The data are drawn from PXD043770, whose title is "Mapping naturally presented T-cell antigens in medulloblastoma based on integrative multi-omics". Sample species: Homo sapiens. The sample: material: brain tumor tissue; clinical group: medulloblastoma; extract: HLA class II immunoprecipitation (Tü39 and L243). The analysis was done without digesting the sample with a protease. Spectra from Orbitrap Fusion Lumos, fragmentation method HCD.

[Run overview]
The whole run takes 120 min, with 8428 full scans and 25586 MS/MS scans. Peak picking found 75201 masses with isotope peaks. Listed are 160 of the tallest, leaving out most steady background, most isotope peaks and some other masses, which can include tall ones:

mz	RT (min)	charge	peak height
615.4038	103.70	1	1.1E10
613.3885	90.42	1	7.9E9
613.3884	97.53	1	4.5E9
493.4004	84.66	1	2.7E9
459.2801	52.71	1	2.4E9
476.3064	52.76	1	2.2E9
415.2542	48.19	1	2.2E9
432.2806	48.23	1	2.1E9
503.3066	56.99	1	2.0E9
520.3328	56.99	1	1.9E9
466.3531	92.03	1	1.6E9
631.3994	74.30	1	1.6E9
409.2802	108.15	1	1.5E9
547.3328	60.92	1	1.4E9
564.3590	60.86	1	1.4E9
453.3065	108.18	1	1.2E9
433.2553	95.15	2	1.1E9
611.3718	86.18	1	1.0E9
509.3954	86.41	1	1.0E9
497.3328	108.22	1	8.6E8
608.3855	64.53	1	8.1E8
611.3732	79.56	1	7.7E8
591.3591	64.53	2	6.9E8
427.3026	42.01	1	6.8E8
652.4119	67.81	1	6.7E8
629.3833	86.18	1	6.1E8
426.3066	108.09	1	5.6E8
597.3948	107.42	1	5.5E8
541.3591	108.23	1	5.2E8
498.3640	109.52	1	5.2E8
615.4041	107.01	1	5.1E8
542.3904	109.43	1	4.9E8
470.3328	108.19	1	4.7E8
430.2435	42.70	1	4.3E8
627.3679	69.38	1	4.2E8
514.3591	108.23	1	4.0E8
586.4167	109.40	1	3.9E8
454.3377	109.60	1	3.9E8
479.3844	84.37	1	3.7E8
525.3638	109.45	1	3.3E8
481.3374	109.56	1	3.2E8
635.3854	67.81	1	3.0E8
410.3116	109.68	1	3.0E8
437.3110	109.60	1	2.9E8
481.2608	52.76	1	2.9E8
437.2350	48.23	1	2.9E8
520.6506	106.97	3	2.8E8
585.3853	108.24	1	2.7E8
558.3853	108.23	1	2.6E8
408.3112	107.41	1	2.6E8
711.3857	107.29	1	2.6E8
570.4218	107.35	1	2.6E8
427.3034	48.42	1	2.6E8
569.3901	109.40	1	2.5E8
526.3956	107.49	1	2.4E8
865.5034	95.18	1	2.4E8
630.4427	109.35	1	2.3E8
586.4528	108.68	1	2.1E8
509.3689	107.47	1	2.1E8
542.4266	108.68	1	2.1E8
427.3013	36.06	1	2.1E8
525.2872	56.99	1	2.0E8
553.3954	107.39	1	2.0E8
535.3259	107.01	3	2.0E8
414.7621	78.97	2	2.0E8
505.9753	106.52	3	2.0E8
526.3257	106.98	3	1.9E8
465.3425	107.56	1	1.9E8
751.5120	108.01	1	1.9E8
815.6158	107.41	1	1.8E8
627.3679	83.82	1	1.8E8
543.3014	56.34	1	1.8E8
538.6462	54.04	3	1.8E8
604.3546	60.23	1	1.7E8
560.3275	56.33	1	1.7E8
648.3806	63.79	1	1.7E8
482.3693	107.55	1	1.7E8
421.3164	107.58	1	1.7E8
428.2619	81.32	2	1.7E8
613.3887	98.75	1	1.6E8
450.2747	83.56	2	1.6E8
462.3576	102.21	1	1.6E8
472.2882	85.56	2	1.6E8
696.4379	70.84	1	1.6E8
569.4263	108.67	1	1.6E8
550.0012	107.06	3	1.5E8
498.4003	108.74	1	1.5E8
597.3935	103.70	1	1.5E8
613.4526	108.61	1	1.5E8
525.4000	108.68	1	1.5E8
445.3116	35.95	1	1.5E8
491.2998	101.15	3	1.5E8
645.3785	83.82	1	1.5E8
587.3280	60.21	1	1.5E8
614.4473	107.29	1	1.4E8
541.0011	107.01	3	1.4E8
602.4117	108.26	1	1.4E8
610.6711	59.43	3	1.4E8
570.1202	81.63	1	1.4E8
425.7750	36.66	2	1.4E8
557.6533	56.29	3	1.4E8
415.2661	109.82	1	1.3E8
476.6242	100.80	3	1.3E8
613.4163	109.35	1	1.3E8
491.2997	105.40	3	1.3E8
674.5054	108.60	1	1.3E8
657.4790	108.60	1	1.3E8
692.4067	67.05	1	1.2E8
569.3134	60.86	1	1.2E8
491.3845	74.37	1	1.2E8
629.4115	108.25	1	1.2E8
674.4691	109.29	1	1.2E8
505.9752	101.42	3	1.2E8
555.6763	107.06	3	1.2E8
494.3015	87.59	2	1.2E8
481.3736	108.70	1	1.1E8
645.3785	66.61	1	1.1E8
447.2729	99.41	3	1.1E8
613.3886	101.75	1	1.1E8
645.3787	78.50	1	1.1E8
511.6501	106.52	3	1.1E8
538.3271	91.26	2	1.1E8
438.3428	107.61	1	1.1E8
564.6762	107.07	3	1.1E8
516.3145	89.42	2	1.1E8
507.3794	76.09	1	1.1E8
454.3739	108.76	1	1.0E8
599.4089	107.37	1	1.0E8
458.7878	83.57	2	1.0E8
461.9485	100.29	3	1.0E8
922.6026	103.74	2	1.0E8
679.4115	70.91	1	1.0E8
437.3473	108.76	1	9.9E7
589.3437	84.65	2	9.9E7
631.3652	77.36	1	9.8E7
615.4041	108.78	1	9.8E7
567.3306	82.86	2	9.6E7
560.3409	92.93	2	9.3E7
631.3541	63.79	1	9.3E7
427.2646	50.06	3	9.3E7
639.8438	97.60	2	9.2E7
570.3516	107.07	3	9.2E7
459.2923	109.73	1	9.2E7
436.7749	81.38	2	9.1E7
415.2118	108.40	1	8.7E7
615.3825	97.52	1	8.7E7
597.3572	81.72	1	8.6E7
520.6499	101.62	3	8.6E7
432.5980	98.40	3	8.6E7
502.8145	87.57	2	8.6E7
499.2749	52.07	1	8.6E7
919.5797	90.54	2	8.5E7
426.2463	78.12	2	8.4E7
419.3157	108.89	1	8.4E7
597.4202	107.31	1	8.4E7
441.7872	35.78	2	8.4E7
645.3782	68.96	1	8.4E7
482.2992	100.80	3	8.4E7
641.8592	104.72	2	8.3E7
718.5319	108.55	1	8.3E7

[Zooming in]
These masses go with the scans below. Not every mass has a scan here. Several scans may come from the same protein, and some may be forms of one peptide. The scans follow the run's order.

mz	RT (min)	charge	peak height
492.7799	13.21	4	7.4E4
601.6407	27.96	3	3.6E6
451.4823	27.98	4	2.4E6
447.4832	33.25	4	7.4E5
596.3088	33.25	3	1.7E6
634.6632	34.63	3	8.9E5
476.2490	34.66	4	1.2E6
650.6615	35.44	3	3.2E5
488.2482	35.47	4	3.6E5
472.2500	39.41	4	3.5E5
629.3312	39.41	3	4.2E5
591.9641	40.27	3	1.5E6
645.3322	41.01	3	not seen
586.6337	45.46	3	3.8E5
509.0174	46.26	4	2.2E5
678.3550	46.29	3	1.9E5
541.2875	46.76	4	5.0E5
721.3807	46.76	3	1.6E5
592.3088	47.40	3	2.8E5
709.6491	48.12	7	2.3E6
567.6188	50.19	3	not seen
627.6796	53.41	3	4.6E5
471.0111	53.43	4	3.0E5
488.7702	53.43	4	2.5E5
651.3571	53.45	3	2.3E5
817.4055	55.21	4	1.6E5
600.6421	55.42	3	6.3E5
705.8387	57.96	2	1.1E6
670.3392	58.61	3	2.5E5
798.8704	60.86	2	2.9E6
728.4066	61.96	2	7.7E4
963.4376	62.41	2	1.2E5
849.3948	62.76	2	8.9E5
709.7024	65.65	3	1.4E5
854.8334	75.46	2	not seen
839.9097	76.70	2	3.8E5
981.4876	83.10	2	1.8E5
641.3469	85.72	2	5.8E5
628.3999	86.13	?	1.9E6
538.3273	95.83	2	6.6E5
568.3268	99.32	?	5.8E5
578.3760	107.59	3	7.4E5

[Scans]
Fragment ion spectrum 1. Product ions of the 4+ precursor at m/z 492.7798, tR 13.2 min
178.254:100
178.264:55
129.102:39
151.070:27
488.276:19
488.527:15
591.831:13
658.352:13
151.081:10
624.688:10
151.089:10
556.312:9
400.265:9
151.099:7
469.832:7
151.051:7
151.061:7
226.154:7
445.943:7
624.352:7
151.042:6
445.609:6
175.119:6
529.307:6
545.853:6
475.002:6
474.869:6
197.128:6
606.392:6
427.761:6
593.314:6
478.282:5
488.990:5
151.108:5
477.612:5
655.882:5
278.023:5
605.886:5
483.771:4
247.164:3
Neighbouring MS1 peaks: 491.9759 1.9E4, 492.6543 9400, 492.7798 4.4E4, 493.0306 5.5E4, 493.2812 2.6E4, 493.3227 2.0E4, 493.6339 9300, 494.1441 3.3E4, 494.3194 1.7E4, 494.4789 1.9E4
Best hit: PKRKVSSAEGAAKEEPKR (0.99)
Fragment assignments: y(1) 175.119 | b(2) 226.154 | b(4)-NH3(2+) 247.164 | y(3) 400.265 | b(8)(2+) 427.761 | b(9)-NH3(2+) 483.771 | precursor-H2O(4+) 488.276 | precursor-H2O(4+) 13C 488.527 | y(4) 529.307 | b(11)(2+) 556.312 | b(12)(2+) 591.831 | y(11)(2+) 593.314 | y(17)(3+) 624.352 | y(17)(3+) 13C 624.688 | b(13)(2+) 655.882 | y(5) 658.352

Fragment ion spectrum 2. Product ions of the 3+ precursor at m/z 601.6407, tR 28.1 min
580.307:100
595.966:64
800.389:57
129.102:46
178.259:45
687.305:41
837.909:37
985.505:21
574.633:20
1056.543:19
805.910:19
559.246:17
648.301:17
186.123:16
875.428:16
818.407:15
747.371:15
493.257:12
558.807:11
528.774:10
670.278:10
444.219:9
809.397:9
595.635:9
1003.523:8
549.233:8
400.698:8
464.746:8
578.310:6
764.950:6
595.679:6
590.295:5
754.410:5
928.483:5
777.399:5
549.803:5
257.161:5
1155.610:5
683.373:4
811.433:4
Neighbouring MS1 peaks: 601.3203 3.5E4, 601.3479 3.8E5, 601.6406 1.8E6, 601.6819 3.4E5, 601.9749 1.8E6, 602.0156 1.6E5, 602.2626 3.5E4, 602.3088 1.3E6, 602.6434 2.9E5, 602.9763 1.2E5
Best hit: KGSEM[Oxidation]VVAGKLQDRGPD (0.99)
Fragment assignments: b(2) 186.123 | internal AGK 257.161 | y(7)(2+) 400.698 | y(4) 444.219 | y(8)(2+) 464.746 | y(9)(2+) 493.257 | y(10)(2+) 528.774 | b(5) 549.233 | b(11)-H2O(2+) 549.803 | b(11)(2+) 558.807 | y(5) 559.246 | y(11)(2+) 578.310 | precursor-CH4SO(3+) 580.307 | precursor-H2O(3+) 595.635 | precursor-NH3(3+) 595.966 | b(6) 648.301 | y(6)-NH3 670.278 | b(7)-CH4SO 683.373 | y(6) 687.305 | b(7) 747.371 | b(8)-CH4SO 754.410 | y(15)-CH4SO(2+) 777.399 | y(7) 800.389 | y(16)-CH4SO(2+) 805.910 | y(15)(2+) 809.397 | b(9)-CH4SO 811.433 | b(8) 818.407 | y(16)(2+) 837.909 | b(9) 875.428 | y(8) 928.483 | y(9) 985.505 | b(10) 1003.523 | y(10) 1056.543 | y(11) 1155.610

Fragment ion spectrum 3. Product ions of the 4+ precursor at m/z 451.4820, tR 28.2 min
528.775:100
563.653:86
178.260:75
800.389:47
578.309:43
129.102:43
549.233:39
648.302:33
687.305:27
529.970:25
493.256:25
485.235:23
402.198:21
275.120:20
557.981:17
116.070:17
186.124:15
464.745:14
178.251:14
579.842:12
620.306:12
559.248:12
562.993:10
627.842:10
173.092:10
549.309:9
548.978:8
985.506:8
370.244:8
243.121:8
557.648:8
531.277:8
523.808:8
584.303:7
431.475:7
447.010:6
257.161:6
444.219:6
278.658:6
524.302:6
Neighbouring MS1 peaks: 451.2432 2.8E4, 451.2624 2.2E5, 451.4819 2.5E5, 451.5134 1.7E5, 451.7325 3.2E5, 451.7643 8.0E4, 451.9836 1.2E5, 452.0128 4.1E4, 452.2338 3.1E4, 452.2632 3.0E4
Same neutral mass as scan 2, at another charge and at about the same time. Shared peaks include scan 2's y(5), y(6), y(7), y(8)(2+), y(9), y(9)(2+), y(10)(2+) and y(11)(2+).
Best hit: KGSEM[Oxidation]VVAGKLQDRGPD (0.99)
Fragment assignments: b(2) 186.124 | internal AGK 257.161 | b(5)(2+) 275.120 | internal KLQ 370.244 | b(4) 402.198 | y(4) 444.219 | y(8)(2+) 464.745 | b(5)-CH4SO 485.235 | y(9)(2+) 493.256 | y(10)(2+) 528.775 | b(5) 549.233 | y(5) 559.248 | y(11)(2+) 578.309 | b(6)-CH4SO 584.303 | a(6) 620.306 | y(12)(2+) 627.842 | b(6) 648.302 | y(6) 687.305 | y(7) 800.389 | y(9) 985.506

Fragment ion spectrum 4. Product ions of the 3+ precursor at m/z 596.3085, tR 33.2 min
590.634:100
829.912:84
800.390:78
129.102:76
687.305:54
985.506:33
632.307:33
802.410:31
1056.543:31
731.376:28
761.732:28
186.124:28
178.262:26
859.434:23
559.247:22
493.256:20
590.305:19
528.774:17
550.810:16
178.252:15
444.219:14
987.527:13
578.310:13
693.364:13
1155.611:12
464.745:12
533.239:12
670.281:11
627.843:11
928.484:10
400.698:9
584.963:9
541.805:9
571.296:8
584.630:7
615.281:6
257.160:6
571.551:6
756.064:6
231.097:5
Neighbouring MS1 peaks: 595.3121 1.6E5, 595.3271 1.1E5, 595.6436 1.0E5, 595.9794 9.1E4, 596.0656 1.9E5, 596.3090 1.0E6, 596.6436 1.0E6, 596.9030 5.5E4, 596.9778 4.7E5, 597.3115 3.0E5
Relative to scan 3, the neutral mass is about 16.00 Da lighter. The peaks in common include scan 3's y(6), y(7), y(8)(2+), y(9), y(9)(2+), y(10)(2+), y(11)(2+) and y(12)(2+). Moved by the same mass: that scan's b(5) to 533.239, b(6) to 632.307.
Best hit: KGSEMVVAGKLQDRGPD (0.99)
Fragment assignments: b(2) 186.124 | y(2) 231.097 | internal AGK 257.160 | y(7)(2+) 400.698 | y(4) 444.219 | y(8)(2+) 464.745 | y(9)(2+) 493.256 | y(10)(2+) 528.774 | b(5) 533.239 | b(11)-H2O(2+) 541.805 | b(11)(2+) 550.810 | y(5) 559.247 | y(11)(2+) 578.310 | precursor-H2O(3+) 590.305 | precursor-NH3(3+) 590.634 | b(6)-NH3 615.281 | y(12)(2+) 627.843 | b(6) 632.307 | y(6)-NH3 670.281 | y(6) 687.305 | y(13)(2+) 693.364 | b(7) 731.376 | y(7) 800.390 | b(8) 802.410 | y(16)(2+) 829.912 | b(9) 859.434 | y(8) 928.484 | y(9) 985.506 | b(10) 987.527 | y(10) 1056.543 | y(11) 1155.611

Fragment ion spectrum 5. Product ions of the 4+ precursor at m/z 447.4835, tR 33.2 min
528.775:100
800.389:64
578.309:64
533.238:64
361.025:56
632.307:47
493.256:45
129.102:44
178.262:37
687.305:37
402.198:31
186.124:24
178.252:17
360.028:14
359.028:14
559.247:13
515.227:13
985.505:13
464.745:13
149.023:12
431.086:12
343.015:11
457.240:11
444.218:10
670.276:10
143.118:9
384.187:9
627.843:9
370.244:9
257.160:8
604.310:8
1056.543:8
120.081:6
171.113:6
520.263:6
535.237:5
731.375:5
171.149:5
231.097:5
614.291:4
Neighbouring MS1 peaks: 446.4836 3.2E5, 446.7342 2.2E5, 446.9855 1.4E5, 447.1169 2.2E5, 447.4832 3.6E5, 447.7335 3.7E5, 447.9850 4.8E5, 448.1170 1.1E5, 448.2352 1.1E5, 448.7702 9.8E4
Same neutral mass as scan 4, at another charge and at about the same time. The peaks in common include that scan's y(7), y(8)(2+), y(9), y(9)(2+), y(10), y(10)(2+), y(11)(2+) and y(12)(2+).
Best hit: KGSEMVVAGKLQDRGPD (0.99)
Fragment assignments: internal VA-CO 143.118 | internal VA 171.113 | b(2) 186.124 | y(2) 231.097 | internal AGK 257.160 | internal KLQ 370.244 | b(4)-H2O 384.187 | b(4) 402.198 | y(4) 444.218 | y(8)(2+) 464.745 | y(9)(2+) 493.256 | b(5)-H2O 515.227 | y(10)-NH3(2+) 520.263 | y(10)(2+) 528.775 | b(5) 533.238 | y(5) 559.247 | y(11)(2+) 578.309 | a(6) 604.310 | b(6)-H2O 614.291 | y(12)(2+) 627.843 | b(6) 632.307 | y(6)-NH3 670.276 | y(6) 687.305 | b(7) 731.375 | y(7) 800.389 | y(9) 985.505 | y(10) 1056.543

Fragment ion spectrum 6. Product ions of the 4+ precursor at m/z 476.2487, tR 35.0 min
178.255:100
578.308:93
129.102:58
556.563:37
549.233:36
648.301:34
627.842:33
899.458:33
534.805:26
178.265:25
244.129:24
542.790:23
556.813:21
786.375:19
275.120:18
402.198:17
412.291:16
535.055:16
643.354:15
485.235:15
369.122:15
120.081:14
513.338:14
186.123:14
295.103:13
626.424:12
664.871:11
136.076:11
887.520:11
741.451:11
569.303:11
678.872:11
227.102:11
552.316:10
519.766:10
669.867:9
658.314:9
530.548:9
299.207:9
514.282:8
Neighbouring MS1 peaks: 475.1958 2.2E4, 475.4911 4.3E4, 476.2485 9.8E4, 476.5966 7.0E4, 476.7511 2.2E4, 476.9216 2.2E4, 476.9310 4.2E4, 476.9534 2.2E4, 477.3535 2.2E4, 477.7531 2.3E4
Compared with scan 2, this peptide measures about 99.07 Da heavier. Recurring here: that scan's b(2), b(5) and b(6). Shifted by that mass, divided by the ion's charge: scan 2's y(5) to 658.314 (y(6) here), y(6) to 786.375 (y(7) here), y(7) to 899.458 (y(8) here), y(8)(2+) to 514.282 (y(9)(2+) here), y(9)(2+) to 542.790 (y(10)(2+) here).
Best hit: KGSEM[Oxidation]VVAGKLQDRGPDV (0.99)
Fragment assignments: b(2) 186.123 | b(5)(2+) 275.120 | internal GKL 299.207 | b(4) 402.198 | b(5)-CH4SO 485.235 | y(9)(2+) 514.282 | y(10)(2+) 542.790 | b(5) 549.233 | y(11)-H2O(2+) 569.303 | y(11)(2+) 578.308 | y(12)(2+) 627.842 | b(6) 648.301 | y(6) 658.314 | y(7) 786.375 | y(8) 899.458

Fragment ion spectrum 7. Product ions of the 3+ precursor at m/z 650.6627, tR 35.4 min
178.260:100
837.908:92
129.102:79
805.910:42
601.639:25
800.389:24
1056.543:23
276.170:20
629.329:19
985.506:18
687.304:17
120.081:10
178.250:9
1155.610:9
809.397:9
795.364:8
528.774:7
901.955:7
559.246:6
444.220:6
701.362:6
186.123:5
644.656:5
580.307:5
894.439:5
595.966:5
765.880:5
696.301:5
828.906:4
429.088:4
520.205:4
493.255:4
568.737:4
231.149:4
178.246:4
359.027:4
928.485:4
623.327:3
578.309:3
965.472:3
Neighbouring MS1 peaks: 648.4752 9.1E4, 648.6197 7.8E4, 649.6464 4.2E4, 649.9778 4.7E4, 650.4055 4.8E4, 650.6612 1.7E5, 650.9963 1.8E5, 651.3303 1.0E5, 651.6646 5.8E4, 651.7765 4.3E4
Compared with scan 2, the neutral mass is about 147.07 Da heavier. The peaks in common include scan 2's y(9), y(9)(2+), y(10), y(10)(2+), y(11), y(11)(2+), y(15)(2+) and y(16)(2+). Shifted by that mass: that scan's b(5) to 696.301 (b(6) here), b(6) to 795.364 (b(7) here), b(7) to 894.439 (b(8) here), b(8) to 965.472 (b(9) here).
Best hit: FKGSEM[Oxidation]VVAGKLQDRGPD (0.99)
Fragment assignments: immonium F 120.081 | internal KG 186.123 | b(2) 276.170 | y(4) 444.220 | y(9)(2+) 493.255 | y(10)(2+) 528.774 | y(5) 559.246 | y(11)(2+) 578.309 | y(17)(3+) 601.639 | precursor-CH4SO(3+) 629.329 | precursor-H2O(3+) 644.656 | y(6) 687.304 | b(6) 696.301 | y(13)(2+) 701.362 | y(14)(2+) 765.880 | b(7) 795.364 | y(7) 800.389 | y(16)-CH4SO(2+) 805.910 | y(15)(2+) 809.397 | y(16)-H2O(2+) 828.906 | y(16)(2+) 837.908 | b(8) 894.439 | y(17)(2+) 901.955 | y(8) 928.485 | b(9) 965.472 | y(9) 985.506 | y(10) 1056.543 | y(11) 1155.610

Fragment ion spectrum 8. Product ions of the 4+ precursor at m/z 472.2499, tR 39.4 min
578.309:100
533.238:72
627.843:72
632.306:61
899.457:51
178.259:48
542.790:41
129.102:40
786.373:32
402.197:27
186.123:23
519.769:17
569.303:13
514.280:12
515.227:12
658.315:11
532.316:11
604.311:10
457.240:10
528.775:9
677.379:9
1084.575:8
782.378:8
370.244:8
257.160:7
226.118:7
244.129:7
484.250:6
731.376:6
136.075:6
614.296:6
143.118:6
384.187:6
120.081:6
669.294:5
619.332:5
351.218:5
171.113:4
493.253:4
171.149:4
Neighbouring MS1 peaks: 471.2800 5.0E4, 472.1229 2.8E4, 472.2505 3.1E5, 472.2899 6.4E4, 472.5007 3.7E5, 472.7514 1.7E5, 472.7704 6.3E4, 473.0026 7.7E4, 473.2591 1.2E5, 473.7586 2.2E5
Against scan 6, this peptide measures about 16.00 Da lighter. Recurring here: that scan's b(4), y(6), y(7), y(8), y(9)(2+), y(10)(2+), y(11)(2+) and y(12)(2+). Moved by the same mass: that scan's b(5) to 533.238, b(6) to 632.306.
Best hit: KGSEMVVAGKLQDRGPDV (0.99)
Fragment assignments: internal VA-CO 143.118 | internal VA 171.113 | b(2) 186.123 | internal AGK 257.160 | internal KLQ 370.244 | b(4)-H2O 384.187 | b(4) 402.197 | y(9)(2+) 514.280 | b(5)-H2O 515.227 | b(5) 533.238 | y(10)(2+) 542.790 | y(11)-H2O(2+) 569.303 | y(11)(2+) 578.309 | a(6) 604.311 | b(6)-H2O 614.296 | y(12)-NH3(2+) 619.332 | y(12)(2+) 627.843 | b(6) 632.306 | y(6) 658.315 | y(13)(2+) 677.379 | b(7) 731.376 | y(7) 786.373 | y(8) 899.457 | y(10) 1084.575

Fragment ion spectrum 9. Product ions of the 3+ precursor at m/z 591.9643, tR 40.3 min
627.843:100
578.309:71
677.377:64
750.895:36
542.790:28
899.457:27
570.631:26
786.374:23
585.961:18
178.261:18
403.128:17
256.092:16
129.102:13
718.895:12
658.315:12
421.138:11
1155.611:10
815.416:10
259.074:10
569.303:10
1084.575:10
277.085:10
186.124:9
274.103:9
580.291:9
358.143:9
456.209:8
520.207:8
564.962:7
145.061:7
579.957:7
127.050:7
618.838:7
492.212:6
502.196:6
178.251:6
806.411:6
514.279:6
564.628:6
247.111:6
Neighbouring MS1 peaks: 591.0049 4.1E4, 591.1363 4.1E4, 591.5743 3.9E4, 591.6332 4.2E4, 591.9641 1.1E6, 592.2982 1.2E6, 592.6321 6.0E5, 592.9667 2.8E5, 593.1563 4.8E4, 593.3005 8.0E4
Relative to scan 6, the neutral mass is about 128.09 Da lighter. Shared peaks include scan 6's y(6), y(7), y(8), y(9)(2+), y(10)(2+), y(11)(2+) and y(12)(2+). Moved by the same mass: scan 6's b(4) to 274.103 (b(3) here), b(5) to 421.138 (b(4) here), b(6) to 520.207 (b(5) here).
Best hit: GSEM[Oxidation]VVAGKLQDRGPDV (0.99)
Fragment assignments: b(2)-H2O 127.050 | b(2) 145.061 | internal GK 186.124 | internal M[Oxidation]V 247.111 | b(3)-H2O 256.092 | internal EM[Oxidation]-H2O 259.074 | b(3) 274.103 | internal EM[Oxidation] 277.085 | b(4)-H2O 403.128 | b(4) 421.138 | b(5)-CH4SO 456.209 | a(5) 492.212 | b(5)-H2O 502.196 | y(9)(2+) 514.279 | b(5) 520.207 | y(10)(2+) 542.790 | y(11)-H2O(2+) 569.303 | precursor-CH4SO(3+) 570.631 | y(11)(2+) 578.309 | precursor-H2O(3+) 585.961 | y(12)-H2O(2+) 618.838 | y(12)(2+) 627.843 | y(6) 658.315 | y(13)(2+) 677.377 | y(14)-CH4SO(2+) 718.895 | y(14)(2+) 750.895 | y(7) 786.374 | y(15)-H2O(2+) 806.411 | y(15)(2+) 815.416 | y(8) 899.457 | y(10) 1084.575 | y(11) 1155.611

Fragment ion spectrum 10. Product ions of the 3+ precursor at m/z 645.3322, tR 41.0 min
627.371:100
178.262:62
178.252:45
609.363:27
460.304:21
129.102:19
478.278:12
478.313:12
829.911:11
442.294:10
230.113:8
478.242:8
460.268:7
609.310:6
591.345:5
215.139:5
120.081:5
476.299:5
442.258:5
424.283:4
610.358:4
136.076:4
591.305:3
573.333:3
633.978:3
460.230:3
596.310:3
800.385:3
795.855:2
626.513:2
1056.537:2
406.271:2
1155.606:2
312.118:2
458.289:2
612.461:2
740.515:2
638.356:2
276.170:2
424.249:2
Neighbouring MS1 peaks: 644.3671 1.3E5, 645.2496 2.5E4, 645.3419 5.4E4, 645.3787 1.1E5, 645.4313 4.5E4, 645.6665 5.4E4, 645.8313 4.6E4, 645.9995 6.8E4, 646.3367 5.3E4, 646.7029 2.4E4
Relative to scan 7, the neutral mass is about 15.99 Da lighter. Shared peaks include scan 7's b(2), y(7), y(10) and y(11). Moved by the same mass, divided by the ion's charge: scan 7's y(16)(2+) to 829.911, y(17)(3+) to 596.310.
Best hit: FKGSEMVVAGKLQDRGPD (0.60)
Fragment assignments: immonium F 120.081 | b(2) 276.170 | y(17)(3+) 596.310 | y(7) 800.385 | y(16)(2+) 829.911 | y(10) 1056.537 | y(11) 1155.606

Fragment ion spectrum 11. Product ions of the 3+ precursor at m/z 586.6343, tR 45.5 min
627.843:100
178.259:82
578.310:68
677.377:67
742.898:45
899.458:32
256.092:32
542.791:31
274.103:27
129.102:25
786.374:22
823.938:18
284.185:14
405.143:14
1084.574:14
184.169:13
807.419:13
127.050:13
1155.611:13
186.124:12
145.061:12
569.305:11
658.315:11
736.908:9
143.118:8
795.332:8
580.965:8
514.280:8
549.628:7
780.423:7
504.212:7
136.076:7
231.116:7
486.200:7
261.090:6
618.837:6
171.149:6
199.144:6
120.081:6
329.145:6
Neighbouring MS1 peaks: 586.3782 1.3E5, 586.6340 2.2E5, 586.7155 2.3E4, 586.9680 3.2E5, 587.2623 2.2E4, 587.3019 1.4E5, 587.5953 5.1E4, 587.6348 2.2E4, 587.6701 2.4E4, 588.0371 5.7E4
Relative to scan 9, the neutral mass is about 15.99 Da lighter. Recurring here: scan 9's y(8), y(9)(2+), y(10), y(10)(2+), y(11), y(11)(2+), y(12)(2+) and y(13)(2+). Moved by the same mass, divided by the ion's charge: that scan's b(4) to 405.143, b(5) to 504.212, y(14)(2+) to 742.898, y(15)(2+) to 807.419.
Best hit: GSEMVVAGKLQDRGPDV (0.99)
Fragment assignments: b(2)-H2O 127.050 | b(2) 145.061 | internal VV-CO 171.149 | internal GK 186.124 | internal VV 199.144 | internal MV 231.116 | b(3)-H2O 256.092 | internal EM 261.090 | b(3) 274.103 | b(4) 405.143 | b(5)-H2O 486.200 | b(5) 504.212 | y(9)(2+) 514.280 | y(10)(2+) 542.791 | y(11)-H2O(2+) 569.305 | y(11)(2+) 578.310 | y(12)-H2O(2+) 618.837 | y(12)(2+) 627.843 | y(6) 658.315 | y(13)(2+) 677.377 | y(14)(2+) 742.898 | y(7) 786.374 | y(15)(2+) 807.419 | y(8) 899.458 | y(10) 1084.574 | y(11) 1155.611

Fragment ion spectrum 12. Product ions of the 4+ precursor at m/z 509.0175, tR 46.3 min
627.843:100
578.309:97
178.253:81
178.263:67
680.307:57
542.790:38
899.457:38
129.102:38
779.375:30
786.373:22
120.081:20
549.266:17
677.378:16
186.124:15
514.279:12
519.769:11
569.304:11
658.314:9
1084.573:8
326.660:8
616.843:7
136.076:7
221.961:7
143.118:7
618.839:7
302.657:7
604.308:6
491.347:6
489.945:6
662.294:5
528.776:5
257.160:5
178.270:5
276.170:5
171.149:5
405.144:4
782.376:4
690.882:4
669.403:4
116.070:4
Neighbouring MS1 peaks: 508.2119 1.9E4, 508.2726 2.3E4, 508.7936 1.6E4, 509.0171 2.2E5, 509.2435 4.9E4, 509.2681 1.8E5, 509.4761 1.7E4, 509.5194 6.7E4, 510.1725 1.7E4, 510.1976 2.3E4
Compared with scan 8, this peptide measures about 147.07 Da heavier. Shared peaks include that scan's y(7), y(8), y(9)(2+), y(10), y(10)(2+), y(11)(2+), y(12)(2+) and y(13)(2+). Shifted by that mass: that scan's b(4) to 549.266 (b(5) here), b(5) to 680.307 (b(6) here), b(6) to 779.375 (b(7) here).
Best hit: FKGSEMVVAGKLQDRGPDV (0.99)
Fragment assignments: immonium F 120.081 | internal KG 186.124 | internal AGK 257.160 | b(2) 276.170 | internal GSEM 405.144 | y(9)(2+) 514.279 | y(10)(2+) 542.790 | b(5) 549.266 | y(11)-H2O(2+) 569.304 | y(11)(2+) 578.309 | y(12)-H2O(2+) 618.839 | y(12)(2+) 627.843 | y(6) 658.314 | b(6)-H2O 662.294 | y(13)(2+) 677.378 | b(6) 680.307 | b(7) 779.375 | y(7) 786.373 | y(8) 899.457 | y(10) 1084.573

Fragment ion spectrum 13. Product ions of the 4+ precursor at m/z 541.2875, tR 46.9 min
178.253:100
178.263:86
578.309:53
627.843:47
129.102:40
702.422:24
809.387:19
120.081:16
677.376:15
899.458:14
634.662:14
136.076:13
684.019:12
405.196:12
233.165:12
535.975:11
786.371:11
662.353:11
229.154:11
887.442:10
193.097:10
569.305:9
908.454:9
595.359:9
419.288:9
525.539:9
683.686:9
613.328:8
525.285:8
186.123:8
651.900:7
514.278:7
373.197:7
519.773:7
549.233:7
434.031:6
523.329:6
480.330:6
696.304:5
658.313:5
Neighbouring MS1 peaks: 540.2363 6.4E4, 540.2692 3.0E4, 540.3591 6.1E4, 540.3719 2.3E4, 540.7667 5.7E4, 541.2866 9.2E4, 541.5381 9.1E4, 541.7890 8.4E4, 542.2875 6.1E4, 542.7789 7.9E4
Relative to scan 6, the neutral mass is about 260.16 Da heavier. Recurring here: scan 6's y(6), y(7), y(8), y(9)(2+), y(11)(2+) and y(12)(2+). Shifted by that mass, divided by the ion's charge: that scan's b(4) to 662.353 (b(6) here), b(5) to 809.387 (b(7) here), b(5)(2+) to 405.196 (b(7)(2+) here), b(6) to 908.454 (b(8) here).
Best hit: LFKGSEM[Oxidation]VVAGKLQDRGPDV (0.99)
Fragment assignments: immonium F 120.081 | b(3)-H2O(2+) 186.123 | a(2) 233.165 | b(7)(2+) 405.196 | y(9)(2+) 514.278 | precursor-CH4SO(4+) 525.285 | precursor-CH4SO(4+) 13C 525.539 | y(11)-H2O(2+) 569.305 | y(11)(2+) 578.309 | y(12)(2+) 627.843 | y(18)(3+) 634.662 | y(6) 658.313 | b(6) 662.353 | y(13)(2+) 677.376 | y(19)(3+) 683.686 | y(19)(3+) 13C 684.019 | y(7) 786.371 | b(7) 809.387 | y(17)(2+) 887.442 | y(8) 899.458 | b(8) 908.454

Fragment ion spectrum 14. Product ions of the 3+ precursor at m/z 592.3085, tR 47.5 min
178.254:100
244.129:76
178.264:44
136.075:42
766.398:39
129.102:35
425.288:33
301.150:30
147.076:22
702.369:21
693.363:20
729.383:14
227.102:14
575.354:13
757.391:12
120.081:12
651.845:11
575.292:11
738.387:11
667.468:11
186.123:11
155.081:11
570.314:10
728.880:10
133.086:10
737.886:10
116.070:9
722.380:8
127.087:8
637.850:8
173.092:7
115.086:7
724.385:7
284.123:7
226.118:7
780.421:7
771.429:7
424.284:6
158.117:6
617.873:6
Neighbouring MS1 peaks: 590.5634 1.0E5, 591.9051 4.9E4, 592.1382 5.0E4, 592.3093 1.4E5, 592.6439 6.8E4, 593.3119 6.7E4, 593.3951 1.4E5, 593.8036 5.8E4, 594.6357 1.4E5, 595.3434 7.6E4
Best hit: YGGKLRYTLSYTAGPQ (0.90)
Fragment assignments: internal GP-CO 127.087 | immonium Y 136.075 | y(1) 147.076 | internal GP 155.081 | internal TA 173.092 | internal GK 186.123 | y(2)-H2O 226.118 | y(2)-NH3 227.102 | y(2) 244.129 | y(3)-NH3 284.123 | y(3) 301.150 | b(10)(2+) 570.314 | b(11)(2+) 651.845 | b(12)-H2O(2+) 693.363 | b(12)(2+) 702.369 | b(13)-H2O(2+) 728.880 | b(13)-H2O(2+) 13C 729.383 | b(13)(2+) 737.886 | b(13)(2+) 13C 738.387 | b(14)-H2O(2+) 757.391 | b(14)(2+) 766.398

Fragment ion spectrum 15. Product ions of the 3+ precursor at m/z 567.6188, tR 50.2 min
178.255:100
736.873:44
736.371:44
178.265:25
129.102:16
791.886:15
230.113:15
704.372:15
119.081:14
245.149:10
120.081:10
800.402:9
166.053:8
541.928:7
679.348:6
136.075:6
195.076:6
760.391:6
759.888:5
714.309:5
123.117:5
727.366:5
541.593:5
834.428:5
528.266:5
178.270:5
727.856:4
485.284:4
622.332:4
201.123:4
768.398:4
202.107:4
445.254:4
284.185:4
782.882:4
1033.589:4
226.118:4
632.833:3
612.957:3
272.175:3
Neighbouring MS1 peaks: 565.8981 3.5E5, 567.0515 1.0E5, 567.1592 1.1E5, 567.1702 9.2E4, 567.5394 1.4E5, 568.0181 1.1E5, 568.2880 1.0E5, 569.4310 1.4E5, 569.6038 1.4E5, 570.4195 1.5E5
Best hit: TQNNFRLLFKGSEM[Oxidation] (0.90)
Fragment assignments: immonium F 120.081 | y(1) 166.053 | b(2) 230.113 | y(10)(2+) 622.332 | y(11)(2+) 679.348 | y(12)-CH4SO(2+) 704.372 | y(6) 714.309 | y(12)-H2O(2+) 727.366 | y(12)-NH3(2+) 727.856 | y(12)(2+) 736.371 | y(12)(2+) 13C 736.873 | b(13)-NH3(2+) 759.888 | b(13)-NH3(2+) 13C 760.391 | b(13)(2+) 768.398 | y(13)-NH3(2+) 791.886 | y(13)(2+) 800.402

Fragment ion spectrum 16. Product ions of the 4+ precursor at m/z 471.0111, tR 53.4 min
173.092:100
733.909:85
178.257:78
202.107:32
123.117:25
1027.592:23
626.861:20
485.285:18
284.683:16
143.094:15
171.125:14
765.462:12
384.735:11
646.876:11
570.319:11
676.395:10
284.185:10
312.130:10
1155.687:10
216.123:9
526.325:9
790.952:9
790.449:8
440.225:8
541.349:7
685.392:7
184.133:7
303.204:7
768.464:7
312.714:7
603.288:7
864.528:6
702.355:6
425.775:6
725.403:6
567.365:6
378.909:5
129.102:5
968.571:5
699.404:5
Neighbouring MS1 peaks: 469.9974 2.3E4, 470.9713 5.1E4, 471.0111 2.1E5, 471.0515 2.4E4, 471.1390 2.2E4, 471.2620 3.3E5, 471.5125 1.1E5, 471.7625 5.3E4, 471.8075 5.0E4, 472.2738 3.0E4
Best hit: SSHKYVPRAILVDLEPG (0.99)
Fragment assignments: y(2) 173.092 | b(3) 312.130 | b(4) 440.225 | b(10)(2+) 570.319 | b(5) 603.288 | b(11)(2+) 626.861 | b(12)(2+) 676.395 | b(6) 702.355 | b(13)(2+) 733.909 | b(14)(2+) 790.449 | b(14)(2+) 13C 790.952

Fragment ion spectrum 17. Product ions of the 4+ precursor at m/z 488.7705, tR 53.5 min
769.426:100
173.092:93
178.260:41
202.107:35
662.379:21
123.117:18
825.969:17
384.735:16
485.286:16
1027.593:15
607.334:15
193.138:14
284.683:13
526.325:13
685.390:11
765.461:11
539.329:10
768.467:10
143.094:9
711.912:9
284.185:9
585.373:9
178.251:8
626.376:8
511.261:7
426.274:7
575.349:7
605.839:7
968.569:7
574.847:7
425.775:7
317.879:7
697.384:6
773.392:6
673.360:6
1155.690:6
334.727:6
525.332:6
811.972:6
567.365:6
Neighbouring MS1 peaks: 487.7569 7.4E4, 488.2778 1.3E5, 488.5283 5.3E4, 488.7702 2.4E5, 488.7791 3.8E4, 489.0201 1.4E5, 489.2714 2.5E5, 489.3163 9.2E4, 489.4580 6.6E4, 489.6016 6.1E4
Against scan 16, the neutral mass is about 71.04 Da heavier. Recurring here: that scan's y(2). Shifted by that mass, divided by the ion's charge: that scan's b(4) to 511.261 (b(5) here), b(6) to 773.392 (b(7) here), b(10)(2+) to 605.839 (b(11)(2+) here), b(11)(2+) to 662.379 (b(12)(2+) here), b(12)(2+) to 711.912 (b(13)(2+) here).
Best hit: ASSHKYVPRAILVDLEPG (0.90)
Fragment assignments: y(2) 173.092 | b(5) 511.261 | b(11)(2+) 605.839 | b(12)(2+) 662.379 | b(13)(2+) 711.912 | b(14)(2+) 769.426 | b(7) 773.392 | b(15)(2+) 825.969

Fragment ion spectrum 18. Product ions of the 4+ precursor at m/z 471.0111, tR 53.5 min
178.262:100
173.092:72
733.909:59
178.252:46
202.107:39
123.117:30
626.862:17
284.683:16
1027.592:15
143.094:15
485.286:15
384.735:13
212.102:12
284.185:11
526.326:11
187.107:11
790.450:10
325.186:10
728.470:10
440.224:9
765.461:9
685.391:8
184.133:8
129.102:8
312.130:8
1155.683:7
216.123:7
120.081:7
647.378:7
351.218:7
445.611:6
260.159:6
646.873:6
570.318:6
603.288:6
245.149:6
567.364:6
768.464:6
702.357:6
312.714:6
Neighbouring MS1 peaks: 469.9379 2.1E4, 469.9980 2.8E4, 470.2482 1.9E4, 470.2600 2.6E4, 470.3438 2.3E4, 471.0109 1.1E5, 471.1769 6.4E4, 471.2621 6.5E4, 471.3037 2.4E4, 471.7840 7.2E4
The same precursor as scan 16 and at about the same time. The peaks in common include scan 16's b(4), b(5), b(6), b(10)(2+), b(11)(2+), b(13)(2+), b(14)(2+) and y(2).
Best hit: SSHKYVPRAILVDLEPG (0.99)
Fragment assignments: y(2) 173.092 | b(4)-NH3(2+) 212.102 | b(3) 312.130 | b(4) 440.224 | b(10)(2+) 570.318 | b(5) 603.288 | b(11)(2+) 626.862 | b(6) 702.357 | b(13)(2+) 733.909 | b(14)(2+) 790.450

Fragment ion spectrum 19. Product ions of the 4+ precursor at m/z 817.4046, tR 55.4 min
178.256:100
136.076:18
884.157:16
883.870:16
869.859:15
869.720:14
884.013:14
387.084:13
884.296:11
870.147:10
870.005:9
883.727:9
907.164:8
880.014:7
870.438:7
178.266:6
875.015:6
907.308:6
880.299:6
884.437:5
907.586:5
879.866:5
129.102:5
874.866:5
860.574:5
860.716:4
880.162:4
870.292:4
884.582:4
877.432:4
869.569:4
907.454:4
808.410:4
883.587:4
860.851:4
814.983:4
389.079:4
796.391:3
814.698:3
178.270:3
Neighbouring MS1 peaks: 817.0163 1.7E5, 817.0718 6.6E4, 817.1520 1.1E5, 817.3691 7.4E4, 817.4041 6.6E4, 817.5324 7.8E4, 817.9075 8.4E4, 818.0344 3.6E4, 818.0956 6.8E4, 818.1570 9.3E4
Best hit: no confident match

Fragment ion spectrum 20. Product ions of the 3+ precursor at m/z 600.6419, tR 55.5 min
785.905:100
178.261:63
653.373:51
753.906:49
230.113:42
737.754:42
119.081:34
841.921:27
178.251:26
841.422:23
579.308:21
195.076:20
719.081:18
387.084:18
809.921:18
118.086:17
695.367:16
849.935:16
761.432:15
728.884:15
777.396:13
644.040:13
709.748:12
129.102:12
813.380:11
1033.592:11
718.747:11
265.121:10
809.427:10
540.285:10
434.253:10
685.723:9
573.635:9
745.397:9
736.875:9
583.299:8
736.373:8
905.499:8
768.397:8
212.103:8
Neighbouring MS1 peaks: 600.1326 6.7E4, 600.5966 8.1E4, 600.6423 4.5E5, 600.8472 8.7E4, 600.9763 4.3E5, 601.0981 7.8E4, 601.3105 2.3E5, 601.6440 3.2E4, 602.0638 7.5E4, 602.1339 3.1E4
Compared with scan 15, the neutral mass is about 99.07 Da heavier. Shared peaks include that scan's b(2) and b(13)(2+). Shifted by that mass, divided by the ion's charge: that scan's y(1) to 265.121 (y(2) here), y(6) to 813.380 (y(7) here), y(11)(2+) to 728.884 (y(12)(2+) here), y(12)(2+) to 785.905 (y(13)(2+) here), y(13)(2+) to 849.935 (y(14)(2+) here).
Best hit: TQNNFRLLFKGSEM[Oxidation]V (0.90)
Fragment assignments: y(1) 118.086 | b(2)-H2O 212.103 | b(2) 230.113 | y(2) 265.121 | precursor-CH4SO(3+) 579.308 | b(12)-NH3(2+) 695.367 | y(12)(2+) 728.884 | y(13)-CH4SO(2+) 753.906 | b(13)(2+) 768.397 | y(13)-NH3(2+) 777.396 | y(13)(2+) 785.905 | y(7) 813.380 | y(14)-NH3(2+) 841.422 | b(14)(2+) 841.921 | y(14)(2+) 849.935

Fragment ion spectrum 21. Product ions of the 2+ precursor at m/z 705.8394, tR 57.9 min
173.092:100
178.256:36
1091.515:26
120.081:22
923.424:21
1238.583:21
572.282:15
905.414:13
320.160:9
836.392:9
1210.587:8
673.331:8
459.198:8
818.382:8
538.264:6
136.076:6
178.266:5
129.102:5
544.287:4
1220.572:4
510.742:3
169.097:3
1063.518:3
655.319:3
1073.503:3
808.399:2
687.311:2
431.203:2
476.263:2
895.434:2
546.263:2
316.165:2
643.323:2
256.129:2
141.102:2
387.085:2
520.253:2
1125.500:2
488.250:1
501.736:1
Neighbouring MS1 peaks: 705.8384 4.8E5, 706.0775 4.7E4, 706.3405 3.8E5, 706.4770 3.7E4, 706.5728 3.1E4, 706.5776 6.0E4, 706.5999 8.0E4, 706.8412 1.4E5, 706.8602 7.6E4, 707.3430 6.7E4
Best hit: GTYHITYSPAFPG (0.99)
Fragment assignments: immonium F 120.081 | immonium Y 136.076 | internal PA-CO 141.102 | internal PA 169.097 | y(2) 173.092 | internal SPA 256.129 | internal PAF 316.165 | y(3) 320.160 | a(4) 431.203 | b(4) 459.198 | y(5) 488.250 | b(9)-H2O(2+) 501.736 | b(9)(2+) 510.742 | a(5) 544.287 | b(10)(2+) 546.263 | b(5) 572.282 | b(6)-H2O 655.319 | b(6) 673.331 | a(7) 808.399 | b(7)-H2O 818.382 | b(7) 836.392 | a(8) 895.434 | b(8)-H2O 905.414 | b(8) 923.424 | a(10) 1063.518 | b(10)-H2O 1073.503 | b(10) 1091.515 | a(11) 1210.587 | b(11)-H2O 1220.572 | b(11) 1238.583

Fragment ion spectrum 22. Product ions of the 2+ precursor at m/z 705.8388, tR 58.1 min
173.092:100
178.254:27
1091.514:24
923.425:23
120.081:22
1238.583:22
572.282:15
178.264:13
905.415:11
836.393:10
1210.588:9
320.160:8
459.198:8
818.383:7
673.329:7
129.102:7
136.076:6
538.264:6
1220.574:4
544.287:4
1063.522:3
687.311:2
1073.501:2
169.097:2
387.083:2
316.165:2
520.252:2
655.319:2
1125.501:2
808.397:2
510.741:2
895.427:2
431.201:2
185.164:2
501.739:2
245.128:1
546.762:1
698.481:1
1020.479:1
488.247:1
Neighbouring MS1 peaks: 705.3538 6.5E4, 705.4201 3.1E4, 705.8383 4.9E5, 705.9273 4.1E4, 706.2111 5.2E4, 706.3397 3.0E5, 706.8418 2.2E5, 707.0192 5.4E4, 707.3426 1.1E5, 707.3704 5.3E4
Same precursor as scan 21 and at about the same time. Recurring here: that scan's b(7), b(8), b(9)(2+), b(10), b(11), y(2), y(3) and y(5).
Best hit: GTYHITYSPAFPG (0.99)
Fragment assignments: immonium F 120.081 | immonium Y 136.076 | internal PA 169.097 | y(2) 173.092 | internal FP 245.128 | internal PAF 316.165 | y(3) 320.160 | a(4) 431.201 | b(4) 459.198 | y(5) 488.247 | b(9)-H2O(2+) 501.739 | b(9)(2+) 510.741 | a(5) 544.287 | b(5) 572.282 | b(6)-H2O 655.319 | b(6) 673.329 | a(7) 808.397 | b(7)-H2O 818.383 | b(7) 836.393 | a(8) 895.427 | b(8)-H2O 905.415 | b(8) 923.425 | b(9) 1020.479 | a(10) 1063.522 | b(10)-H2O 1073.501 | b(10) 1091.514 | a(11) 1210.588 | b(11)-H2O 1220.574 | b(11) 1238.583

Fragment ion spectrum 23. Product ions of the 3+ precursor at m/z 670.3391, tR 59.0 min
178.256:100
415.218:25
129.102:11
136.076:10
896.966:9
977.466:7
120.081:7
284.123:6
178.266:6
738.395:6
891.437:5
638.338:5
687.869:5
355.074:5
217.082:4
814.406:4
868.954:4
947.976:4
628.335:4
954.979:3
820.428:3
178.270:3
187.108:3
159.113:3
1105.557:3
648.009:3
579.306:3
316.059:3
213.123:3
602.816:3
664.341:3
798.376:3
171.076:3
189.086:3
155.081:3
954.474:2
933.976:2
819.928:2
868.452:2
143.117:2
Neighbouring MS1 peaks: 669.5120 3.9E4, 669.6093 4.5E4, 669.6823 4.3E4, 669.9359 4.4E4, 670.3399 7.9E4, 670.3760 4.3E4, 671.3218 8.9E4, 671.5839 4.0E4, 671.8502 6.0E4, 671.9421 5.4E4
Best hit: TDGPYTVAVKYADQEVPR (0.99)
Fragment assignments: immonium Y 136.076 | a(2) 189.086 | b(2) 217.082 | y(15)(3+) 579.306 | y(10)(2+) 602.816 | y(5) 628.335 | y(11)(2+) 638.338 | precursor-H2O(3+) 664.341 | y(12)(2+) 687.869 | y(13)(2+) 738.395 | y(7) 814.406 | y(14)(2+) 819.928 | y(14)(2+) 13C 820.428 | y(15)(2+) 868.452 | y(15)(2+) 13C 868.954 | y(16)(2+) 896.966 | y(17)(2+) 954.474 | y(17)(2+) 13C 954.979 | y(8) 977.466 | y(9) 1105.557

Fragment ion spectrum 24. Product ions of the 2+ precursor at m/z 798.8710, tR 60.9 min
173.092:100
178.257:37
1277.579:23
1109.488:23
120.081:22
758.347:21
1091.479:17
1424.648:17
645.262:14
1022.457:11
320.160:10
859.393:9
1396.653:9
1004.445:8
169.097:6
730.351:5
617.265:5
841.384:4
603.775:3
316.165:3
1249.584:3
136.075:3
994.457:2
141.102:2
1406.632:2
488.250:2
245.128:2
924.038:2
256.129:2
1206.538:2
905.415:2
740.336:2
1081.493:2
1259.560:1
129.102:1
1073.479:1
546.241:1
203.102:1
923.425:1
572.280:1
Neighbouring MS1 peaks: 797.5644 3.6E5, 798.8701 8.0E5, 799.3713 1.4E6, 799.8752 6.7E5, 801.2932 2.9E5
Compared with scan 21, this peptide measures about 186.06 Da heavier. Recurring here: scan 21's y(2), y(3) and y(5). Moved by the same mass: scan 21's b(4) to 645.262 (b(6) here), b(5) to 758.347 (b(7) here), b(6) to 859.393 (b(8) here), b(7) to 1022.457 (b(9) here), b(8) to 1109.488 (b(10) here).
Best hit: ADGTYHITYSPAFPG (0.99)
Fragment assignments: immonium F 120.081 | immonium Y 136.075 | internal PA-CO 141.102 | internal PA 169.097 | y(2) 173.092 | internal FP 245.128 | internal SPA 256.129 | internal PAF 316.165 | y(3) 320.160 | y(5) 488.250 | b(10)-H2O(2+) 546.241 | b(11)(2+) 603.775 | a(6) 617.265 | b(6) 645.262 | a(7) 730.351 | b(7)-H2O 740.336 | b(7) 758.347 | b(8)-H2O 841.384 | b(8) 859.393 | a(9) 994.457 | b(9)-H2O 1004.445 | b(9) 1022.457 | a(10) 1081.493 | b(10)-H2O 1091.479 | b(10) 1109.488 | b(11) 1206.538 | a(12) 1249.584 | b(12)-H2O 1259.560 | b(12) 1277.579 | a(13) 1396.653 | b(13)-H2O 1406.632 | b(13) 1424.648

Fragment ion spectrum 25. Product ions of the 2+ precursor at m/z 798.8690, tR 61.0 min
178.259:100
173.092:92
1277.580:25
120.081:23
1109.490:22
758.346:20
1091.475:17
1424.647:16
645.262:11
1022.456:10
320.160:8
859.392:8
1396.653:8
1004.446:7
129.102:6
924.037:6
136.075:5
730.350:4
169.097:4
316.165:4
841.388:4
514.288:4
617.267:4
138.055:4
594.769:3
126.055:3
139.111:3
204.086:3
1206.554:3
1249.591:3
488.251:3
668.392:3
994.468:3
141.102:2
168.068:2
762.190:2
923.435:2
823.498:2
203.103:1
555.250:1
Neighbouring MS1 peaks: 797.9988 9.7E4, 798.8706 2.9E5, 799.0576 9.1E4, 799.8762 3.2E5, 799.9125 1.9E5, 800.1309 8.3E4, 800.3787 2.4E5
Same precursor as scan 24 and at about the same time. Shared peaks include scan 24's b(8), b(9), b(10), b(12), b(13), y(2), y(3) and y(5).
Best hit: ADGTYHITYSPAFPG (0.99)
Fragment assignments: immonium F 120.081 | immonium Y 136.075 | internal PA-CO 141.102 | internal PA 169.097 | y(2) 173.092 | internal PAF 316.165 | y(3) 320.160 | y(5) 488.251 | b(10)(2+) 555.250 | b(11)-H2O(2+) 594.769 | a(6) 617.267 | b(6) 645.262 | a(7) 730.350 | b(7) 758.346 | b(8)-H2O 841.388 | b(8) 859.392 | a(9) 994.468 | b(9)-H2O 1004.446 | b(9) 1022.456 | b(10)-H2O 1091.475 | b(10) 1109.490 | a(12) 1249.591 | b(12) 1277.580 | a(13) 1396.653 | b(13) 1424.647

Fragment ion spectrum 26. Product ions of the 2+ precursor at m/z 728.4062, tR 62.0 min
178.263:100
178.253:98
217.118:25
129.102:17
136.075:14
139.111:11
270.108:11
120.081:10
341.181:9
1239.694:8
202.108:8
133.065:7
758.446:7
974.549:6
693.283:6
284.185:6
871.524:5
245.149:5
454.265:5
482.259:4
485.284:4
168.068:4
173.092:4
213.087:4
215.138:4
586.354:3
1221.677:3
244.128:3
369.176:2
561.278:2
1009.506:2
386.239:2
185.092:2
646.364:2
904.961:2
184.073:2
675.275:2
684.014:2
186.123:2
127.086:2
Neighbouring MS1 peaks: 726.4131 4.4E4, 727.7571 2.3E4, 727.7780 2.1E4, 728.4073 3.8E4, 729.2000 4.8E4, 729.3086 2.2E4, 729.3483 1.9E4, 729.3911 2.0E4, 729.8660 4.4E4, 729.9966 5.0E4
Best hit: GPDVLTATVSGKLPT (0.90)
Fragment assignments: a(2) 127.086 | y(2) 217.118 | b(3) 270.108 | a(4) 341.181 | b(4) 369.176 | a(5) 454.265 | b(5) 482.259 | y(10) 974.549 | b(13)-H2O 1221.677 | b(13) 1239.694

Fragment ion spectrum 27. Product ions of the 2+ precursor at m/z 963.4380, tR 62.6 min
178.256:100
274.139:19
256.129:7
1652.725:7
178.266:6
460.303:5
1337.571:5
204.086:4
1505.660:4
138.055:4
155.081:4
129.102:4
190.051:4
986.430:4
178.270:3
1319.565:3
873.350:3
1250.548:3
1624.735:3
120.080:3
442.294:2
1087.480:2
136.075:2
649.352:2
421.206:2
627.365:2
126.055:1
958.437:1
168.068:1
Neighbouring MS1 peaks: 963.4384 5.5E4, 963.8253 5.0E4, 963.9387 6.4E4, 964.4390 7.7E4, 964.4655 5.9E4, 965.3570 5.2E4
Best hit: NNADGTYHITYSPAFPGT (0.90)
Fragment assignments: immonium F 120.080 | immonium Y 136.075 | y(3)-H2O 256.129 | y(3) 274.139 | y(4) 421.206 | b(8) 873.350 | a(9) 958.437 | b(9) 986.430 | b(10) 1087.480 | b(11) 1250.548 | b(12)-H2O 1319.565 | b(12) 1337.571 | b(14) 1505.660 | a(15) 1624.735 | b(15) 1652.725

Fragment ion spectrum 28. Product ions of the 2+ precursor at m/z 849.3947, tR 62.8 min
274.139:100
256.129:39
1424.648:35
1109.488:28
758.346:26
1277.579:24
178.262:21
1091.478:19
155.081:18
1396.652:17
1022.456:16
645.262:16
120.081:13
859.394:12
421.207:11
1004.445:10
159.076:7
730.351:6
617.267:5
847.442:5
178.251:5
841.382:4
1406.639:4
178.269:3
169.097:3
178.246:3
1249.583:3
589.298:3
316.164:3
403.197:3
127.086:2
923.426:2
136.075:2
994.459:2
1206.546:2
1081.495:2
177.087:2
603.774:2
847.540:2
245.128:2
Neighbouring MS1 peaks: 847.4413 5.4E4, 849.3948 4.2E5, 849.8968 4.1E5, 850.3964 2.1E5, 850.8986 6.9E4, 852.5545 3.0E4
Compared with scan 24, the neutral mass is about 101.05 Da heavier. Recurring here: scan 24's b(7), b(8), b(9), b(10), b(11), b(11)(2+), b(12) and b(13). Shifted by that mass: that scan's y(2) to 274.139 (y(3) here), y(3) to 421.207 (y(4) here), y(5) to 589.298 (y(6) here).
Best hit: ADGTYHITYSPAFPGT (0.99)
Fragment assignments: immonium F 120.081 | internal PG-CO 127.086 | immonium Y 136.075 | internal PG 155.081 | a(2) 159.076 | internal PA 169.097 | y(2) 177.087 | internal FP 245.128 | y(3)-H2O 256.129 | y(3) 274.139 | internal PAF 316.164 | y(4)-H2O 403.197 | y(4) 421.207 | y(6) 589.298 | b(11)(2+) 603.774 | a(6) 617.267 | b(6) 645.262 | a(7) 730.351 | b(7) 758.346 | b(8)-H2O 841.382 | b(8) 859.394 | a(9) 994.459 | b(9)-H2O 1004.445 | b(9) 1022.456 | a(10) 1081.495 | b(10)-H2O 1091.478 | b(10) 1109.488 | b(11) 1206.546 | a(12) 1249.583 | b(12) 1277.579 | a(13) 1396.652 | b(13)-H2O 1406.639 | b(13) 1424.648

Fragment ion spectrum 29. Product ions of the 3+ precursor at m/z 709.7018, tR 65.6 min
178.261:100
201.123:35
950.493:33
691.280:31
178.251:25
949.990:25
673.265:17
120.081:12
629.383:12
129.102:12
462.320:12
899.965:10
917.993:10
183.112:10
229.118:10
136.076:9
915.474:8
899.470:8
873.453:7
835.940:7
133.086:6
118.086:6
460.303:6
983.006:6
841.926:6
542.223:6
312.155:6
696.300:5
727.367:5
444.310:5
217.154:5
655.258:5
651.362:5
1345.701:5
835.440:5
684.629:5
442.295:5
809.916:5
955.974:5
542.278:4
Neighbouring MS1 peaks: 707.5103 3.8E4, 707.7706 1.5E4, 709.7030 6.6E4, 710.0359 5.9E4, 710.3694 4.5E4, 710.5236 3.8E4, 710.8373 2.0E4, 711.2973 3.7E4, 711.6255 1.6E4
Best hit: EVTQNNFRLLFKGSEM[Oxidation]VV (0.90)
Fragment assignments: y(1) 118.086 | immonium F 120.081 | a(2) 201.123 | y(2) 217.154 | b(2) 229.118 | b(3)-H2O 312.155 | y(14)(2+) 835.440 | y(14)(2+) 13C 835.940 | b(15)-H2O(2+) 873.453 | y(15)(2+) 899.470 | y(15)(2+) 13C 899.965 | y(16)-CH4SO(2+) 917.993 | y(16)(2+) 949.990 | y(16)(2+) 13C 950.493 | b(16)(2+) 955.974

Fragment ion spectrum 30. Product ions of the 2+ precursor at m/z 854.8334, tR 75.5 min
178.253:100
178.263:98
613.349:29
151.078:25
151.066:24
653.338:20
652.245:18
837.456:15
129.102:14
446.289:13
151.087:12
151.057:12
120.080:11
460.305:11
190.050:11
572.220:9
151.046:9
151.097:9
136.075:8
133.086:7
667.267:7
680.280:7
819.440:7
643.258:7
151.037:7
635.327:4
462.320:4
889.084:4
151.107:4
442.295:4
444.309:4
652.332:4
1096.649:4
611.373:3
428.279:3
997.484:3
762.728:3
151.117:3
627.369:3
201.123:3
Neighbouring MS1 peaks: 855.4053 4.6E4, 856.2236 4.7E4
Best hit: no peptide assigned

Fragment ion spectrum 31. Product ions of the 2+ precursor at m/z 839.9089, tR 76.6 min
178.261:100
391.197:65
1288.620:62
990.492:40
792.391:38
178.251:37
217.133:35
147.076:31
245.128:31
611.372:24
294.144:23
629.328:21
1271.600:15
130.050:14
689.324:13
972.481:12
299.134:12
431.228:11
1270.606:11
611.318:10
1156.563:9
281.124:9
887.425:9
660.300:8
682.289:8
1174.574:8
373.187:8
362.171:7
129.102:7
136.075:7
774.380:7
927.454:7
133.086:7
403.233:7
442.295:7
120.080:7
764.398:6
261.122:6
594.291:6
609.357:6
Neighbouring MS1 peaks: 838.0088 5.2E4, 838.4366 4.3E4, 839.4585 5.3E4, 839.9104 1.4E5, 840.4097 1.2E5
Best hit: YPTPGLYPTPSNPFQ (0.98)
Fragment assignments: immonium F 120.080 | y(1)-NH3 130.050 | immonium Y 136.075 | y(1) 147.076 | internal PF-CO 217.133 | internal PF 245.128 | b(2) 261.122 | internal PSN-H2O 281.124 | y(2) 294.144 | internal PSN 299.134 | b(3) 362.171 | y(3)-H2O 373.187 | y(3) 391.197 | internal PGLY 431.228 | internal PTPSNP 594.291 | b(6)-H2O 611.318 | b(6) 629.328 | y(6) 689.324 | a(7) 764.398 | b(7)-H2O 774.380 | b(7) 792.391 | y(8) 887.425 | b(9)-H2O 972.481 | b(9) 990.492 | b(11)-H2O 1156.563 | b(11) 1174.574 | b(12)-H2O 1270.606 | b(12)-NH3 1271.600 | b(12) 1288.620

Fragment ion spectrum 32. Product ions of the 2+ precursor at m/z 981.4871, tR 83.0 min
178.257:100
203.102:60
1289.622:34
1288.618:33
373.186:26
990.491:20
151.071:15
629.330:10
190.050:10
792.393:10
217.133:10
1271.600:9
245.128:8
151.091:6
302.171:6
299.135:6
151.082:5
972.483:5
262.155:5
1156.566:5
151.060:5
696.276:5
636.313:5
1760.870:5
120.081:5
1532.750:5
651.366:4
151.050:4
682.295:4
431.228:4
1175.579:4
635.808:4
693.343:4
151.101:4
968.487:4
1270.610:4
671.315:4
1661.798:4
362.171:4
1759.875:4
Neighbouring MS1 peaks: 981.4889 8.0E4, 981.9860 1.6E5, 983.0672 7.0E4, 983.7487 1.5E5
Against scan 31, the neutral mass is about 283.16 Da heavier. Shared peaks include scan 31's b(3), b(6), b(7), b(9) and b(12). Moved by the same mass: scan 31's y(6) to 972.483 (y(9) here).
Best hit: YPTPGLYPTPSNPFQVPS (0.90)
Fragment assignments: immonium F 120.081 | y(2) 203.102 | internal PSN 299.135 | y(3) 302.171 | b(3) 362.171 | internal PFQ 373.186 | internal PGLY 431.228 | b(6) 629.330 | internal PSNPFQ 671.315 | b(7) 792.393 | y(9) 972.483 | b(9) 990.491 | b(11)-H2O 1156.566 | b(12)-H2O 1270.610 | b(12)-NH3 1271.600 | b(12) 1288.618 | b(12) 13C 1289.622 | b(14) 1532.750 | b(16) 1759.875 | b(16) 13C 1760.870

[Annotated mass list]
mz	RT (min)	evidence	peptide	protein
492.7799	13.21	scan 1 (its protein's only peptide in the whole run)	PKRKVSSAEGAAKEEPKR	HMGN1 (rests on one peptide)
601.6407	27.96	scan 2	KGSEM[Oxidation]VVAGKLQDRGPD	ITIH4
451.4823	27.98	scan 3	KGSEM[Oxidation]VVAGKLQDRGPD	ITIH4
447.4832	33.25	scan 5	KGSEMVVAGKLQDRGPD	ITIH4
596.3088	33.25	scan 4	KGSEMVVAGKLQDRGPD	ITIH4
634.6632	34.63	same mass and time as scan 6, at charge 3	KGSEM[Oxidation]VVAGKLQDRGPDV	ITIH4
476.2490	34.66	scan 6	KGSEM[Oxidation]VVAGKLQDRGPDV	ITIH4
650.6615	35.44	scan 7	FKGSEM[Oxidation]VVAGKLQDRGPD	ITIH4
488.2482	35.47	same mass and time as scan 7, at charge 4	FKGSEM[Oxidation]VVAGKLQDRGPD	ITIH4
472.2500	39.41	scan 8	KGSEMVVAGKLQDRGPDV	ITIH4
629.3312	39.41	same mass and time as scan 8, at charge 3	KGSEMVVAGKLQDRGPDV	ITIH4
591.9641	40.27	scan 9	GSEM[Oxidation]VVAGKLQDRGPDV	ITIH4
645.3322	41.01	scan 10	FKGSEMVVAGKLQDRGPD (uncertain)	ITIH4, if the peptide is right
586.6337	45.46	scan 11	GSEMVVAGKLQDRGPDV	ITIH4
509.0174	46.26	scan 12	FKGSEMVVAGKLQDRGPDV	ITIH4
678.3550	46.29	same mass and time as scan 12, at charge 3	FKGSEMVVAGKLQDRGPDV	ITIH4
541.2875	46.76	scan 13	LFKGSEM[Oxidation]VVAGKLQDRGPDV	ITIH4
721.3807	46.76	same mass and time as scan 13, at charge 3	LFKGSEM[Oxidation]VVAGKLQDRGPDV	ITIH4
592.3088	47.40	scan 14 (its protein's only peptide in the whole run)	YGGKLRYTLSYTAGPQ	HSPG2 (rests on one peptide)
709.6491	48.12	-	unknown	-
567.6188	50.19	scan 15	TQNNFRLLFKGSEM[Oxidation]	ITIH4
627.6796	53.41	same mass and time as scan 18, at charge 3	SSHKYVPRAILVDLEPG	TUBB3
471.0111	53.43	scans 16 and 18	SSHKYVPRAILVDLEPG	TUBB3
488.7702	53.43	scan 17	ASSHKYVPRAILVDLEPG	TUBB3
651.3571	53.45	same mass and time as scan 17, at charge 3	ASSHKYVPRAILVDLEPG	TUBB3
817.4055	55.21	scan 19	unknown	-
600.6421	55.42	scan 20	TQNNFRLLFKGSEM[Oxidation]V	ITIH4
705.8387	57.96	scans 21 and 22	GTYHITYSPAFPG	FLNC
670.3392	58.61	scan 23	TDGPYTVAVKYADQEVPR	FLNC
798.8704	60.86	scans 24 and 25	ADGTYHITYSPAFPG	FLNC
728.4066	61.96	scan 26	GPDVLTATVSGKLPT	ITIH4
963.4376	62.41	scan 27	NNADGTYHITYSPAFPGT	FLNC
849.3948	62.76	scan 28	ADGTYHITYSPAFPGT	FLNC
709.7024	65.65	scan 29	EVTQNNFRLLFKGSEM[Oxidation]VV	ITIH4
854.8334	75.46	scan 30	unknown	-
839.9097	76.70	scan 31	YPTPGLYPTPSNPFQ	MAPK1IP1L
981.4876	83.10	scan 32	YPTPGLYPTPSNPFQVPS	MAPK1IP1L
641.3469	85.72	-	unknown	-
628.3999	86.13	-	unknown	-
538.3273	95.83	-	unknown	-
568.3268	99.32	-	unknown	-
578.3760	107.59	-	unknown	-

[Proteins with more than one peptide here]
- Scans 2, 3, 4, 5, 6, 7, 8, 9, 11, 12, 13, 15, 20, 26 and 29: 10 peptides of Inter-alpha-trypsin inhibitor heavy chain H4 (ITIH4, Q14624). These scans cover residues 476-515 of its 930 residues. Scan 10 may belong here too.
- Scans 16, 17 and 18: 2 peptides of Tubulin beta-3 chain (TUBB3, Q13509). These scans cover residues 54-71 of its 450 residues.
- Scans 21, 22, 23, 24, 25, 27 and 28: 5 peptides of Filamin-C (FLNC, Q14315). These scans cover residues 1206-1223 and 1509-1526 of its 2725 residues.
- Scans 31 and 32: 2 peptides of MAPK-interacting and spindle-stabilizing protein-like (MAPK1IP1L, Q8NDC0). These scans cover residues 212-229 of its 245 residues.